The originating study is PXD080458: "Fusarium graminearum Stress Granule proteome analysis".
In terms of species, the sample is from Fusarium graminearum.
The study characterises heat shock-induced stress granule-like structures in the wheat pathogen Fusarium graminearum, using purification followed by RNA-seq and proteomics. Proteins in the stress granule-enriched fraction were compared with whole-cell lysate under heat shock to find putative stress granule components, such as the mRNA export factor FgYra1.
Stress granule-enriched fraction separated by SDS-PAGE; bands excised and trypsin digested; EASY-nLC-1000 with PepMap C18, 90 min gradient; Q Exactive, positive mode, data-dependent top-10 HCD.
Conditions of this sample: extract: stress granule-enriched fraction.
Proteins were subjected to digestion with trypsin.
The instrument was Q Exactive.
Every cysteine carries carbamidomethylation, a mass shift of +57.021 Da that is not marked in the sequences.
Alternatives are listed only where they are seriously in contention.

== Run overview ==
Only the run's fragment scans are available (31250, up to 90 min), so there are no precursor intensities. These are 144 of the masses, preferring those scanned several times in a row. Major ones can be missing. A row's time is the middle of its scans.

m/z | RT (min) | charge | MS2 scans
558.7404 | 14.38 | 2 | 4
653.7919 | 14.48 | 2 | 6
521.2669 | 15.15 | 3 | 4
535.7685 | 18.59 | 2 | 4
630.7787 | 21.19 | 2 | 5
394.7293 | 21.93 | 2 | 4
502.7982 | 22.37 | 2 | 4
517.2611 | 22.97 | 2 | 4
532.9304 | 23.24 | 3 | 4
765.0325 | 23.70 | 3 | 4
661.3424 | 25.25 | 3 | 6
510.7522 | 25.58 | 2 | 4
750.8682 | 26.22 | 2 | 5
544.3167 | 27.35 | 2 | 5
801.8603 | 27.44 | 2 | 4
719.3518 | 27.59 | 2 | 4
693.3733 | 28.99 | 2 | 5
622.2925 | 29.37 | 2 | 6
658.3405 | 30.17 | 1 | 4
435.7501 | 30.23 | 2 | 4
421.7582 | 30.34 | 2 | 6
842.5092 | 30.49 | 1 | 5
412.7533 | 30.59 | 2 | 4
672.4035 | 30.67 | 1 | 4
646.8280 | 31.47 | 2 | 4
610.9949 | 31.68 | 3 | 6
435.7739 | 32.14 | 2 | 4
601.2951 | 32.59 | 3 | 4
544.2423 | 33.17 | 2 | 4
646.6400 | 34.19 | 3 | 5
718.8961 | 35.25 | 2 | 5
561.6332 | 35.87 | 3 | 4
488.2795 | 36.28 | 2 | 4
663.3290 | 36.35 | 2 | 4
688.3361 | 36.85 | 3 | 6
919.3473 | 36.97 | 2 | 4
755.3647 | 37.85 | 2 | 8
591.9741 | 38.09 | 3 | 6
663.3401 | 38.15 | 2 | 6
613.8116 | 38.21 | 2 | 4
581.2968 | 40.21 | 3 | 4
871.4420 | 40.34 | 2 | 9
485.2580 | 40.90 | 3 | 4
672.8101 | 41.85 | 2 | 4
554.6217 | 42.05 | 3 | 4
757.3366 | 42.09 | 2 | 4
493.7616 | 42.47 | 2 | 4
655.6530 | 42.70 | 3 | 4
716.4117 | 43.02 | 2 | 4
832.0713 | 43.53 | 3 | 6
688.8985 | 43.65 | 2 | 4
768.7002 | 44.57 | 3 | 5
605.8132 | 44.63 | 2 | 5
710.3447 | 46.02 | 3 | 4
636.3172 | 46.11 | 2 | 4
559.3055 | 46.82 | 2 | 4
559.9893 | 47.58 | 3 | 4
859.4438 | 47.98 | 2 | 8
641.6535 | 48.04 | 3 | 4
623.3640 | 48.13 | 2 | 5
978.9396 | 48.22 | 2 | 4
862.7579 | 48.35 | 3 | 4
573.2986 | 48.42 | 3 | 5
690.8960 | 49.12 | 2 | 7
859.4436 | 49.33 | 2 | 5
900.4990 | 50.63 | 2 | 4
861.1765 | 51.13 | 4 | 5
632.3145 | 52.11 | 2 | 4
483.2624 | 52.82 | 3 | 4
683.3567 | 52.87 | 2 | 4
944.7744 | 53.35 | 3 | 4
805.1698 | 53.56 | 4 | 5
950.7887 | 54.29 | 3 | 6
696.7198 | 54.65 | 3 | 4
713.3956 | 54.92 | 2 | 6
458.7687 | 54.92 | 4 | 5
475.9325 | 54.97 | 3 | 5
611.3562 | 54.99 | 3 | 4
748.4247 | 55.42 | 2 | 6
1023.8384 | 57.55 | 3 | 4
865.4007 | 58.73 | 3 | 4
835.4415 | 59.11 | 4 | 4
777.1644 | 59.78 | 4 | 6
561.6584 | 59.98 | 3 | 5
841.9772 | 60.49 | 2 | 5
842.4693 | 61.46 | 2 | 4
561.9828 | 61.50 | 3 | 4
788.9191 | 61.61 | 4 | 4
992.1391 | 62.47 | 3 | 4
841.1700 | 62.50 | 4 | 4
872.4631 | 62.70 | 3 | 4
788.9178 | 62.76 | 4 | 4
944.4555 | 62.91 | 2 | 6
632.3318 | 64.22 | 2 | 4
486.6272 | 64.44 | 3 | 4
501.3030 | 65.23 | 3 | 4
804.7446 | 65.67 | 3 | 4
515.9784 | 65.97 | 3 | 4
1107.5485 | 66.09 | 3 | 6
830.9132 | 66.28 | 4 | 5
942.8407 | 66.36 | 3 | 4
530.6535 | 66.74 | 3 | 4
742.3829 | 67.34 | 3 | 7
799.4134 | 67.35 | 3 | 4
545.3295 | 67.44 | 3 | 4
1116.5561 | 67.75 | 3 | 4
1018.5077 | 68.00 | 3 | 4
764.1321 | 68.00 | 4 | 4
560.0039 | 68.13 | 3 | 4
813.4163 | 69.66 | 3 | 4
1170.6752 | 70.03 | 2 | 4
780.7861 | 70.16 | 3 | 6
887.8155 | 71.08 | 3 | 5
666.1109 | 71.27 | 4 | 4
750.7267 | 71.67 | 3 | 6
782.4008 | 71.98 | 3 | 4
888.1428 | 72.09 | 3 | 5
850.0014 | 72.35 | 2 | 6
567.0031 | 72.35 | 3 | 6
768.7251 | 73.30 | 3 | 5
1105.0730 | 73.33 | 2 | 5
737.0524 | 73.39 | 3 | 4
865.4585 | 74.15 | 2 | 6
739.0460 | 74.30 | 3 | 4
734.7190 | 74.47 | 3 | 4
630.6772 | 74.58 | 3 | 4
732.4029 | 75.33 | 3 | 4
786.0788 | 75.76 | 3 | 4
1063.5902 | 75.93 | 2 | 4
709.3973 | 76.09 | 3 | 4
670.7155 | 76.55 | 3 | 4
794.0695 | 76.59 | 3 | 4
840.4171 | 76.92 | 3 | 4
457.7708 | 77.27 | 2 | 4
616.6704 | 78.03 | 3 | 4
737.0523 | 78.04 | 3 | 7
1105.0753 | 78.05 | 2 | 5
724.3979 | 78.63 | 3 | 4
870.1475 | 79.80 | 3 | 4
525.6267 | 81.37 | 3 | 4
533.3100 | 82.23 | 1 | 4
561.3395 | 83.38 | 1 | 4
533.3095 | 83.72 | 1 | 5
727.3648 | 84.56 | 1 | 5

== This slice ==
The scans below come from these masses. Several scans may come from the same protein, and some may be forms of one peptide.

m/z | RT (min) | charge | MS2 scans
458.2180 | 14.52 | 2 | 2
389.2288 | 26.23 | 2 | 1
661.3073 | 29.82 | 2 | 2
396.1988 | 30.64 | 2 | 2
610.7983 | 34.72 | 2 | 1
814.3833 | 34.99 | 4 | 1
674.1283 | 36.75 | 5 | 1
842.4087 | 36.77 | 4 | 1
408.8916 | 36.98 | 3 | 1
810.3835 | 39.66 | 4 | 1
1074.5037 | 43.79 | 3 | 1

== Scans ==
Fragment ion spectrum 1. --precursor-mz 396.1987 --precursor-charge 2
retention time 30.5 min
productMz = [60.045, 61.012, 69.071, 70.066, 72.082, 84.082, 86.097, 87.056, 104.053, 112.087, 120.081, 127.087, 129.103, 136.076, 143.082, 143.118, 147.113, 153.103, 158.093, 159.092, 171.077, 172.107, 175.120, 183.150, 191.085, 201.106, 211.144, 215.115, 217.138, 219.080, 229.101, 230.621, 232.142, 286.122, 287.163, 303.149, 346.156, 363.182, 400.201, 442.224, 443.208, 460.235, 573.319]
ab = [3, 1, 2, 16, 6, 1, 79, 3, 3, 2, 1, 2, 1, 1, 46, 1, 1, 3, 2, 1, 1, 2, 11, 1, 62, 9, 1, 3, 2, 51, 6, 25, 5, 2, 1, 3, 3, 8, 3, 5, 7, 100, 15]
Fragment matches: a_1 60.045 | Imm-P 70.066 | Imm-L/I 86.097 | Imm-M 104.053 | Imm-R-17 112.087 | y_1-17 158.093 | y_1 175.120 | internal IP-28 183.150 | a_2 191.085 | internal PM-28 201.106 | internal IP 211.144 | y_2-17 215.115 | b_2 219.080 | internal PM 229.101 | y_4^2 230.621 | y_2 232.142 | internal PMG 286.122 | y_5^2 287.163 | y_3-17 346.156 | y_3 363.182 | y_4-18 442.224 | y_4-17 443.208 | y_4 460.235 | y_5 573.319
Likeliest peptide: SMIPMGR
ID confidence: 99%

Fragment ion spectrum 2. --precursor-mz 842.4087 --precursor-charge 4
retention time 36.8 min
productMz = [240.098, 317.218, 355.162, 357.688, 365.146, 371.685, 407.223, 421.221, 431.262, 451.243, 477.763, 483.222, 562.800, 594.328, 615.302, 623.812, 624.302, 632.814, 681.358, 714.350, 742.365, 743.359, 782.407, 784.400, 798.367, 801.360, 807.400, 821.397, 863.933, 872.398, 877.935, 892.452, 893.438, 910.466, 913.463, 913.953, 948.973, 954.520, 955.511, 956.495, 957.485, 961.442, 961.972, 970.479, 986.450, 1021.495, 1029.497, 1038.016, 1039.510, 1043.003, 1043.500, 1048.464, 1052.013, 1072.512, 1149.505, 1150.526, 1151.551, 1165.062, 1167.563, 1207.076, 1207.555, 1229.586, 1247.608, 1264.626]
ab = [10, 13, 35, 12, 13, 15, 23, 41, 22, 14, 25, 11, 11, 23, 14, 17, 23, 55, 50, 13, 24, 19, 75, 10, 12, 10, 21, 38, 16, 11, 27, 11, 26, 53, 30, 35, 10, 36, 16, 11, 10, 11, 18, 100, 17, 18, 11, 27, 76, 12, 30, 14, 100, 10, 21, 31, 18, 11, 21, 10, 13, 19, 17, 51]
Fragment matches: y_3 317.218 | internal PQE 355.162 | internal SYN 365.146 | b_7^2 371.685 | b_8^2 421.221 | y_4 431.262 | b_4 451.243 | b_9^2 477.763 | internal PQEQ 483.222 | b_11-18^2 562.800 | y_5 594.328 | y_11-18^2 623.812 | y_11-17^2 624.302 | y_11^2 632.814 | y_6 681.358 | y_12^2 714.350 | b_7 742.365 | y_7 782.407 | y_14-17^2 798.367 | b_16^2 821.397 | b_17^2 877.935 | y_8-18 892.452 | y_8-17 893.438 | y_8 910.466 | b_18^2 913.463 | b_9 954.520 | b_19-17^2 961.972 | b_19^2 970.479 | y_9-18 1021.495 | y_9 1039.510 | b_20-18^2 1043.003 | b_20-17^2 1043.500 | b_20^2 1052.013 | y_10 1167.563 | y_11 1264.626
Likeliest peptide: KQGHGSFVITSSMSGHIANYPQEQTSYNVAK
ID confidence: 99%

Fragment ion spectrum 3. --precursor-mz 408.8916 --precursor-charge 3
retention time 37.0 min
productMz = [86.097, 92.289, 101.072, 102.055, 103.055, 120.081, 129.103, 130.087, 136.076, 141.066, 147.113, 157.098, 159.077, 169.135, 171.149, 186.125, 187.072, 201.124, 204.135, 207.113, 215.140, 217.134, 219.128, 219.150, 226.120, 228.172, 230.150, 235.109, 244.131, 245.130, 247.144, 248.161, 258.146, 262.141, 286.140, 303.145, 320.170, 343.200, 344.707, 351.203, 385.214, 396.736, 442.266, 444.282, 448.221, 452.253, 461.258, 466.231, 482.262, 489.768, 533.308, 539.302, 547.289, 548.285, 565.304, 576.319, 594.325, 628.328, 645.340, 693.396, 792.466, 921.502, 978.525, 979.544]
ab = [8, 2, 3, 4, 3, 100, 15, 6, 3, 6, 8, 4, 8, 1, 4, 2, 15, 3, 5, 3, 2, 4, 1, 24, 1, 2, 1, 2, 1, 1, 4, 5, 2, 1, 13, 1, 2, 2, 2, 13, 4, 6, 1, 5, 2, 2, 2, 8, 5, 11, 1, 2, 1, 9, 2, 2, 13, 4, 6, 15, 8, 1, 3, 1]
Fragment matches: Imm-E 102.055 | Imm-F 120.081 | y_1-18 129.103 | y_1-17 130.087 | y_1 147.113 | internal VG 157.098 | internal GE-28 159.077 | y_2-18 186.125 | internal GE 187.072 | y_2 204.135 | a_2 219.150 | internal VK 228.172 | internal KD 244.131 | b_2 247.144 | internal VGE 286.140 | internal VKD 343.200 | y_3 351.203 | y_7^2 396.736 | internal VVKD 442.266 | y_4-18 448.221 | y_8-18^2 452.253 | y_8^2 461.258 | y_4 466.231 | y_9^2 489.768 | y_10^2 539.302 | y_5-18 576.319 | y_5 594.325 | y_6 693.396 | y_7 792.466 | y_8 921.502 | y_9 978.525
Likeliest peptide: FVGEVVKDFGK
ID confidence: 99%

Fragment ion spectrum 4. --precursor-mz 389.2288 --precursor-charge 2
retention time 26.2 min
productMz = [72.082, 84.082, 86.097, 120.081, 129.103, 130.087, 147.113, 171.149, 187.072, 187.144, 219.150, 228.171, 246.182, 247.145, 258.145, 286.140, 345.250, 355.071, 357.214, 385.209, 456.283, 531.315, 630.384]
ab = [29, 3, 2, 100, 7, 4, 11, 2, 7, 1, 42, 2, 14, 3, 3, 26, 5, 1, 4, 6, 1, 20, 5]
Relative to scan 3, the neutral mass is about 447.21 Da lighter. Shared peaks include scan 3's b_2 and y_1. Moved by the same mass: that scan's y_6 to 246.182 (y_2 here), y_7 to 345.250 (y_3 here), y_9 to 531.315 (y_5 here).
Fragment matches: Imm-V 72.082 | Imm-K-17 84.082 | Imm-F 120.081 | y_1-18 129.103 | y_1-17 130.087 | y_1 147.113 | internal GE 187.072 | a_2 219.150 | y_2-18 228.171 | y_2 246.182 | b_2 247.145 | internal VGE 286.140 | y_3 345.250 | internal VGEV 385.209 | y_4-18 456.283 | y_5 531.315 | y_6 630.384
Likeliest peptide: FVGEVVK
ID confidence: 99%

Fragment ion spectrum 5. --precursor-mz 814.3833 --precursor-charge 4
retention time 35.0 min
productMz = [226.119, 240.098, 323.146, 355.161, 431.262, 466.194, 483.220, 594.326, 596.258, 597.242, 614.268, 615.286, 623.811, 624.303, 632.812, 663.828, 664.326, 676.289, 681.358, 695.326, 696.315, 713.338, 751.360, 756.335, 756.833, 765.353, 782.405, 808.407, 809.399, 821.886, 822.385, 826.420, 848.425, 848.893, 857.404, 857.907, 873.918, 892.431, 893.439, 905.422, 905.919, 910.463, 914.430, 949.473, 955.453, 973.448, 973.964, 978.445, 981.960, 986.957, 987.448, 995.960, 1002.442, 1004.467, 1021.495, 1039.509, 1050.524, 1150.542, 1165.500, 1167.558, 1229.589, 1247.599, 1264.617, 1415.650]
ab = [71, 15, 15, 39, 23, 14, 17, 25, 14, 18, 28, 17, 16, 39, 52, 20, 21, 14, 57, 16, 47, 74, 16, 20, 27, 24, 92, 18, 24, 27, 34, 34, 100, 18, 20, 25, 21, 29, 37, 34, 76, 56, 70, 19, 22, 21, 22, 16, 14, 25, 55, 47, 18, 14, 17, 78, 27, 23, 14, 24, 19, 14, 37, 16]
Compared with scan 2, the neutral mass is about 112.10 Da lighter. Shared peaks include scan 2's y_5, y_6, y_7, y_8, y_9, y_10, y_11 and y_11^2. Moved by the same mass, divided by the ion's charge: scan 2's b_17^2 to 821.886 (b_16^2 here), b_18^2 to 857.404 (b_17^2 here), b_19^2 to 914.430 (b_18^2 here), b_20^2 to 995.960 (b_19^2 here).
Fragment matches: internal PQ 226.119 | b_3 323.146 | internal PQE 355.161 | y_4 431.262 | internal TSYN 466.194 | internal PQEQ 483.220 | y_5 594.326 | b_6-18 596.258 | b_6-17 597.242 | b_6 614.268 | y_11-18^2 623.811 | y_11-17^2 624.303 | y_11^2 632.812 | y_6-17 664.326 | y_6 681.358 | b_7-18 695.326 | b_7-17 696.315 | b_7 713.338 | b_15-18^2 756.335 | b_15-17^2 756.833 | y_7 782.405 | b_8-18 808.407 | b_8-17 809.399 | b_16^2 821.886 | b_16^2 isotope 822.385 | b_8 826.420 | b_17-17^2 848.893 | b_17^2 857.404 | b_17^2 isotope 857.907 | y_8-17 893.439 | b_18-18^2 905.422 | b_18-17^2 905.919 | y_8 910.463 | b_18^2 914.430 | b_19-18^2 986.957 | b_19-17^2 987.448 | b_19^2 995.960 | y_9-18 1021.495 | y_9 1039.509 | y_10-17 1150.542 | y_10 1167.558 | y_11-17 1247.599 | y_11 1264.617
Likeliest peptide: QGHGSFVITSSM(ox)SGHIANYPQEQTSYNVAK
ID confidence: 99%

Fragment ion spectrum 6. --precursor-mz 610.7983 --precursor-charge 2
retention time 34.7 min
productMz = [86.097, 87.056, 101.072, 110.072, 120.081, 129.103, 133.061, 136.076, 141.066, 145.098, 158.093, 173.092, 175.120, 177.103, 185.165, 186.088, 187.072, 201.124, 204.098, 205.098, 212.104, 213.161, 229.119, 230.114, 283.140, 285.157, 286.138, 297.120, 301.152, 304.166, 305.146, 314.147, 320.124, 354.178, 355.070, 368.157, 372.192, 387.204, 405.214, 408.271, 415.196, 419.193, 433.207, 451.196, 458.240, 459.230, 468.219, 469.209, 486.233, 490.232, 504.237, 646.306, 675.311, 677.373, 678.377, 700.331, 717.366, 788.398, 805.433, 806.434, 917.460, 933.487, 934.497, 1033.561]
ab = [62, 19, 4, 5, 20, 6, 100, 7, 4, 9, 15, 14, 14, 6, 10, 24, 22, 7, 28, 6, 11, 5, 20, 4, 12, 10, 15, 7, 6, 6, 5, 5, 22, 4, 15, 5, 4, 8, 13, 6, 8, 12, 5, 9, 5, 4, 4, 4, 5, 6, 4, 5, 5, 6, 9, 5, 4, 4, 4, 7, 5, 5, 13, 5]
Fragment matches: Imm-L/I 86.097 | Imm-N 87.056 | Imm-F 120.081 | y_1 133.061 | internal AT-28 145.098 | internal AT 173.092 | internal GF-28 177.103 | y_2-18 186.088 | y_2-17 187.072 | a_2 201.124 | y_2 204.098 | internal GF 205.098 | internal GAT-18 212.104 | b_2 229.119 | internal GAT 230.114 | internal VAN 285.157 | b_3 286.138 | internal AGAT 301.152 | internal GFV 304.166 | y_3 305.146 | internal ANAG 314.147 | internal DGF 320.124 | a_4 405.214 | b_4-18 415.196 | internal DGFV 419.193 | b_4 433.207 | y_6-18 486.233 | y_6 504.237 | b_7-17 700.331 | b_7 717.366 | b_8 788.398 | y_10-18 917.460
Likeliest peptide: IDGFVANAGATAN
ID confidence: 99%

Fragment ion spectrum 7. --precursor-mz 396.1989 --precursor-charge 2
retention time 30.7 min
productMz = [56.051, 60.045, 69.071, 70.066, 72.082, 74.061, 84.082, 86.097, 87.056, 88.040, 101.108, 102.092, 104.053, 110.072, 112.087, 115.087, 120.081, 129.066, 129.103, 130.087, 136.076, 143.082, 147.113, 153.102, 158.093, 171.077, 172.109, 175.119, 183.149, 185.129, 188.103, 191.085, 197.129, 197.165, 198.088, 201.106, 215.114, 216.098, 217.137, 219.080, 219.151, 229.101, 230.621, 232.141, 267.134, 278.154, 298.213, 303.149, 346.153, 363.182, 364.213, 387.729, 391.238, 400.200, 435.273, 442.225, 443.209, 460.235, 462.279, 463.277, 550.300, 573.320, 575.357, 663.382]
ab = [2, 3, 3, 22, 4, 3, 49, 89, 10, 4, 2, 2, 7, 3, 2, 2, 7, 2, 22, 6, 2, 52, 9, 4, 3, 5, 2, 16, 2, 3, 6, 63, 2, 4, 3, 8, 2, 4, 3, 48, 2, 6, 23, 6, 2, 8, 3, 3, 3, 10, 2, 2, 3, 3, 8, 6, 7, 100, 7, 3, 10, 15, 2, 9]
Same precursor as scan 1 and at about the same time. The peaks in common include that scan's b_2, y_1, y_2, y_3, y_4, y_4^2 and y_5.
Fragment matches: a_1 60.045 | Imm-P 70.066 | Imm-L/I 86.097 | Imm-M 104.053 | Imm-R-17 112.087 | y_1-17 158.093 | y_1 175.119 | a_2 191.085 | internal PM-28 201.106 | y_2-17 215.114 | b_2 219.080 | internal PM 229.101 | y_4^2 230.621 | y_2 232.141 | y_3-17 346.153 | y_3 363.182 | y_4-18 442.225 | y_4-17 443.209 | y_4 460.235 | y_5 573.320
Likeliest peptide: SMIPMGR
ID confidence: 99%

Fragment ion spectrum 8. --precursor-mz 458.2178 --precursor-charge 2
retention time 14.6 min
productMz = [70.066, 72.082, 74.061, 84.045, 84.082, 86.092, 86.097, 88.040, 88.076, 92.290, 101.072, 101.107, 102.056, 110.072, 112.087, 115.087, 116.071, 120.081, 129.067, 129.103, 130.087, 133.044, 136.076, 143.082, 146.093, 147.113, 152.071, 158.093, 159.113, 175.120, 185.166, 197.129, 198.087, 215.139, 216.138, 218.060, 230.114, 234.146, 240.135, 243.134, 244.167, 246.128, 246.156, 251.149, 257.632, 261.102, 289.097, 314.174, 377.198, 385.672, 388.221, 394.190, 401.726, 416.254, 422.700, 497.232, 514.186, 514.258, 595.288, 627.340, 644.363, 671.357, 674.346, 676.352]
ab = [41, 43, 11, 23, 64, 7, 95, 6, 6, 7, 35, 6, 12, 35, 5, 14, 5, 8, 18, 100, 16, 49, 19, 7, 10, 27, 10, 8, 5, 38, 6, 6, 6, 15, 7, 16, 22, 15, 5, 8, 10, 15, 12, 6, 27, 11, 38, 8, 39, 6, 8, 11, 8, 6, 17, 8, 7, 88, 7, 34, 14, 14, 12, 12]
Fragment matches: Imm-L/I 86.097 | a_2 101.072 | Imm-H 110.072 | Imm-R-17 112.087 | b_2 129.067 | Imm-C(cam) 133.044 | y_1-17 158.093 | y_1 175.120 | internal GC 218.060 | y_2 246.156 | internal IH 251.149 | y_4^2 257.632 | a_3 261.102 | b_3 289.097 | y_5^2 314.174 | y_3 377.198 | y_6^2 394.190 | y_7^2 422.700 | y_4-17 497.232 | y_4 514.258 | y_5 627.340
Likeliest peptide: AGCIHMAR
ID confidence: 99%

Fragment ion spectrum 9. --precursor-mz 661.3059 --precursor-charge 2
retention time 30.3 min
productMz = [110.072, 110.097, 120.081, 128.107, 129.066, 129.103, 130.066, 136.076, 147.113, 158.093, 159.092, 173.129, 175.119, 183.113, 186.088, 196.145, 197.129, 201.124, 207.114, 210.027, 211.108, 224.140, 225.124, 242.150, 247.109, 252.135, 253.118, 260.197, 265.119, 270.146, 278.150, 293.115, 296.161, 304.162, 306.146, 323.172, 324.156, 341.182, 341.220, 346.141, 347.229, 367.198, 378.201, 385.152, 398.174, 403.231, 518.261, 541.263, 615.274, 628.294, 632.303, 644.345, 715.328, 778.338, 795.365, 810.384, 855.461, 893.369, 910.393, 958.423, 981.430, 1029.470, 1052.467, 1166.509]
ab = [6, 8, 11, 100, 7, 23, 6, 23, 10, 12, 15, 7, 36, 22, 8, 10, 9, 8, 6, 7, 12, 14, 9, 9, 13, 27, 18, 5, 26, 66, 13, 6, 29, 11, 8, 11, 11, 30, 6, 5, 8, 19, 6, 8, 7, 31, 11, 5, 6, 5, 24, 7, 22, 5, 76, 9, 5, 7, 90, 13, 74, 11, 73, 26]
Fragment matches: a_1 128.107 | Imm-Y 136.076 | y_1-17 158.093 | y_1 175.119 | internal NA 186.088 | a_2 242.150 | b_2-18 252.135 | b_2-17 253.118 | b_2 270.146 | y_2 304.162 | b_3-18 323.172 | b_3-17 324.156 | b_3 341.182 | y_3 403.231 | y_4 518.261 | y_5-17 615.274 | y_5 632.303 | y_6-17 778.338 | y_6 795.365 | y_7-17 893.369 | y_7 910.393 | y_8 981.430 | y_9 1052.467 | y_10 1166.509
Likeliest peptide: (ac)-LNAADYNDVER
ID confidence: 65%

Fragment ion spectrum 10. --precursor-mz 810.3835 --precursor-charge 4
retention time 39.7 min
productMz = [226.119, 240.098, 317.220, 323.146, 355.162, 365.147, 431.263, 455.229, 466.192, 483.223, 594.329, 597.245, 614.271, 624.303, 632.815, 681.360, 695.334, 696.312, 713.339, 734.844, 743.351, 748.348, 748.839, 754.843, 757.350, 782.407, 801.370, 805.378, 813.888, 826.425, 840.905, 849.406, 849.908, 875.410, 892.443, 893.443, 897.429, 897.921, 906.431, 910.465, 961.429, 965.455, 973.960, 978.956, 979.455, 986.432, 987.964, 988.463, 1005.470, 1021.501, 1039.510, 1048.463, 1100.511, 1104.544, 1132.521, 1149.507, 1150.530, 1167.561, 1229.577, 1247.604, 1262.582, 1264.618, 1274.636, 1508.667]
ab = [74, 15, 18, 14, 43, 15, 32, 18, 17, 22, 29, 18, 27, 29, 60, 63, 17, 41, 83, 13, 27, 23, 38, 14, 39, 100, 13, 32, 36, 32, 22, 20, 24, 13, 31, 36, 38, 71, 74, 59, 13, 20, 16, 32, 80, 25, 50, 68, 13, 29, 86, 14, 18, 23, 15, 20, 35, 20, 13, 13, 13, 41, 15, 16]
Relative to scan 5, the neutral mass is about 16.00 Da lighter. Shared peaks include scan 5's y_5, y_6, y_7, y_8, y_9, y_10, y_11 and y_11^2. Shifted by that mass, divided by the ion's charge: that scan's b_16^2 to 813.888, b_17^2 to 849.406, b_18^2 to 906.431, b_19^2 to 987.964.
Fragment matches: internal PQ 226.119 | y_3 317.220 | b_3 323.146 | internal PQE 355.162 | internal SYN 365.147 | y_4 431.263 | b_9-18^2 455.229 | internal TSYN 466.192 | internal PQEQ 483.223 | y_5 594.329 | b_6-17 597.245 | b_6 614.271 | y_11-17^2 624.303 | y_11^2 632.815 | y_6 681.360 | b_7-18 695.334 | b_7-17 696.312 | b_7 713.339 | b_15-18^2 748.348 | b_15-17^2 748.839 | b_15^2 757.350 | y_7 782.407 | b_16-17^2 805.378 | b_16^2 813.888 | b_8 826.425 | b_17-17^2 840.905 | b_17^2 849.406 | b_17^2 isotope 849.908 | y_8-17 893.443 | b_18-18^2 897.429 | b_18-17^2 897.921 | b_18^2 906.431 | y_8 910.465 | b_19-18^2 978.956 | b_19-17^2 979.455 | b_19^2 987.964 | b_19^2 isotope 988.463 | y_9-18 1021.501 | y_9 1039.510 | b_21^2 1100.511 | y_10-17 1150.530 | y_10 1167.561 | y_11-17 1247.604 | y_11 1264.618
Likeliest peptide: QGHGSFVITSSMSGHIANYPQEQTSYNVAK
ID confidence: 99%

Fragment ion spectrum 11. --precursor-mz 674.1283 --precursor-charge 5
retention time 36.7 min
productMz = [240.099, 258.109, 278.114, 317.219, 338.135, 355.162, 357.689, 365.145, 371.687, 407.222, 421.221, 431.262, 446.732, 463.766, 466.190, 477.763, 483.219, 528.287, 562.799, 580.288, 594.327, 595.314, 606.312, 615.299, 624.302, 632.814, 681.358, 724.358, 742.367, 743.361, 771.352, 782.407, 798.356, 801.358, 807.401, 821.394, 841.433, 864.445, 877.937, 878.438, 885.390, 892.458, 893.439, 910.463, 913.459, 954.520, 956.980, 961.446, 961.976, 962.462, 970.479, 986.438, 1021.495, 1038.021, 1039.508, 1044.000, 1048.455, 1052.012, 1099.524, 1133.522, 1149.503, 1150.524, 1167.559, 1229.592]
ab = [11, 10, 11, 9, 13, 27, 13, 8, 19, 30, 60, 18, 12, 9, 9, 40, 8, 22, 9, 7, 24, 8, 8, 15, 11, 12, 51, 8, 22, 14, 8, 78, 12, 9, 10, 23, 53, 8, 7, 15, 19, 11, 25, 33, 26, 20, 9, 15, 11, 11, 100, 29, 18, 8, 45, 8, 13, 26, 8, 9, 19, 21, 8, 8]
Same neutral mass as scan 2, at another charge and at about the same time. Shared peaks include that scan's y_4, y_5, y_6, y_7, y_8, y_9, y_10 and y_11^2.
Fragment matches: internal QE-18 240.099 | internal QE 258.109 | internal NY 278.114 | y_3 317.219 | internal PQE 355.162 | internal SYN 365.145 | b_7^2 371.687 | b_8^2 421.221 | y_4 431.262 | y_8-18^2 446.732 | b_9^2 477.763 | internal PQEQ 483.219 | b_10^2 528.287 | b_11-18^2 562.799 | y_5 594.327 | b_12-18^2 606.312 | y_11-17^2 624.302 | y_11^2 632.814 | y_6 681.358 | b_14^2 724.358 | b_7 742.367 | y_7 782.407 | b_16^2 821.394 | b_8 841.433 | b_17^2 877.937 | b_17^2 isotope 878.438 | y_8-18 892.458 | y_8-17 893.439 | y_8 910.463 | b_18^2 913.459 | b_9 954.520 | b_19^2 970.479 | y_9-18 1021.495 | y_9 1039.508 | b_20^2 1052.012 | y_10 1167.559
Likeliest peptide: KQGHGSFVITSSMSGHIANYPQEQTSYNVAK
ID confidence: 99%

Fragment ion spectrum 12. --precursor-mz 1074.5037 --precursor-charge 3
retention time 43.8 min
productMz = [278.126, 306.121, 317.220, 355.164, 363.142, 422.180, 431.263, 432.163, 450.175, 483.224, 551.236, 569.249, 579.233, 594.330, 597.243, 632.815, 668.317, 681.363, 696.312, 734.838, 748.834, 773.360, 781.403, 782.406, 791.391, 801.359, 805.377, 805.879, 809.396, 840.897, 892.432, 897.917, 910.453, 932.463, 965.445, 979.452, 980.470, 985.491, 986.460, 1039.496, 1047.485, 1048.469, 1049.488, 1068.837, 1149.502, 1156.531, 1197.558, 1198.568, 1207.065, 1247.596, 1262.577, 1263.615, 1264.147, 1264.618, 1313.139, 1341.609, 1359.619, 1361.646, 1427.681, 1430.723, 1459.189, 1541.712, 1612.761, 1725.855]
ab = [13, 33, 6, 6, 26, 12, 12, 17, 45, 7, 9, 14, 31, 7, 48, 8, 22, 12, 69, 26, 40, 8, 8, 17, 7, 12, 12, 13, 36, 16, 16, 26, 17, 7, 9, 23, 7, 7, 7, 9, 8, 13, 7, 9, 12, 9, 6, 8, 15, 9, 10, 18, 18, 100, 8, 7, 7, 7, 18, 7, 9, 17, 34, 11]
Against scan 10, this peptide measures about 17.02 Da lighter. The peaks in common include scan 10's y_3, y_4, y_5, y_6, y_7, y_11 and y_11^2. Shifted by that mass, divided by the ion's charge: scan 10's b_6 to 597.243, b_7 to 696.312, b_8 to 809.396, b_15^2 to 748.834, b_16^2 to 805.377.
Fragment matches: a_3 278.126 | b_3 306.121 | y_3 317.220 | internal PQE 355.164 | b_4 363.142 | a_5 422.180 | y_4 431.263 | b_5-18 432.163 | b_5 450.175 | internal PQEQ 483.224 | a_6 569.249 | b_6-18 579.233 | y_5 594.330 | b_6 597.243 | y_11^2 632.815 | a_7 668.317 | y_6 681.363 | b_7 696.312 | b_15^2 748.834 | a_8 781.403 | y_7 782.406 | b_8-18 791.391 | b_16^2 805.377 | b_16^2 isotope 805.879 | b_8 809.396 | b_17^2 840.897 | b_9-18 892.432 | b_18^2 897.917 | b_9 910.453 | b_19^2 979.452 | parent-17^3 1068.837 | b_22^2 1156.531 | y_22^2 1207.065 | y_11-17 1247.596 | b_24-17^2 1262.577 | y_23^2 1263.615 | y_11 1264.618 | y_24^2 1313.139 | b_14-18 1341.609 | b_14 1359.619 | y_12 1427.681 | y_13 1541.712 | y_14 1612.761 | y_15 1725.855
Likeliest peptide: (pyro)-QGHGSFVITSSMSGHIANYPQEQTSYNVAK
ID confidence: 99%

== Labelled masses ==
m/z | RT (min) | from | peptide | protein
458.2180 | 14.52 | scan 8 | AGCIHMAR | Mannitol dehydrogenase (Q86ZP3)
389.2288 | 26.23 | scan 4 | FVGEVVK | Mannitol dehydrogenase (Q86ZP3)
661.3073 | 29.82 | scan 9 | (ac)-LNAADYNDVER (uncertain) | Mannitol dehydrogenase (Q86ZP3), if the peptide is right
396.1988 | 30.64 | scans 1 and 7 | SMIPMGR | Mannitol dehydrogenase (Q86ZP3)
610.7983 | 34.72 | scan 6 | IDGFVANAGATAN | Mannitol dehydrogenase (Q86ZP3)
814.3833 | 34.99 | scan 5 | QGHGSFVITSSM(ox)SGHIANYPQEQTSYNVAK | Mannitol dehydrogenase (Q86ZP3)
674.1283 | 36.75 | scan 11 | KQGHGSFVITSSMSGHIANYPQEQTSYNVAK | Mannitol dehydrogenase (Q86ZP3)
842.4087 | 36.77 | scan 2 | KQGHGSFVITSSMSGHIANYPQEQTSYNVAK | Mannitol dehydrogenase (Q86ZP3)
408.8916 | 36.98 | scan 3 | FVGEVVKDFGK | Mannitol dehydrogenase (Q86ZP3)
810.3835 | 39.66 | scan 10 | QGHGSFVITSSMSGHIANYPQEQTSYNVAK | Mannitol dehydrogenase (Q86ZP3)
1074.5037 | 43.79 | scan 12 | (pyro)-QGHGSFVITSSMSGHIANYPQEQTSYNVAK | Mannitol dehydrogenase (Q86ZP3)

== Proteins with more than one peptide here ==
- Scans 1, 2, 3, 4, 5, 6, 7, 8, 10, 11 and 12: 7 peptides of Mannitol dehydrogenase (FUG_LOCUS170439, Q86ZP3, Gibberella zeae). These scans cover residues 90-113, 148-186 and 224-230 of its 266 residues. Scan 9 may belong here too.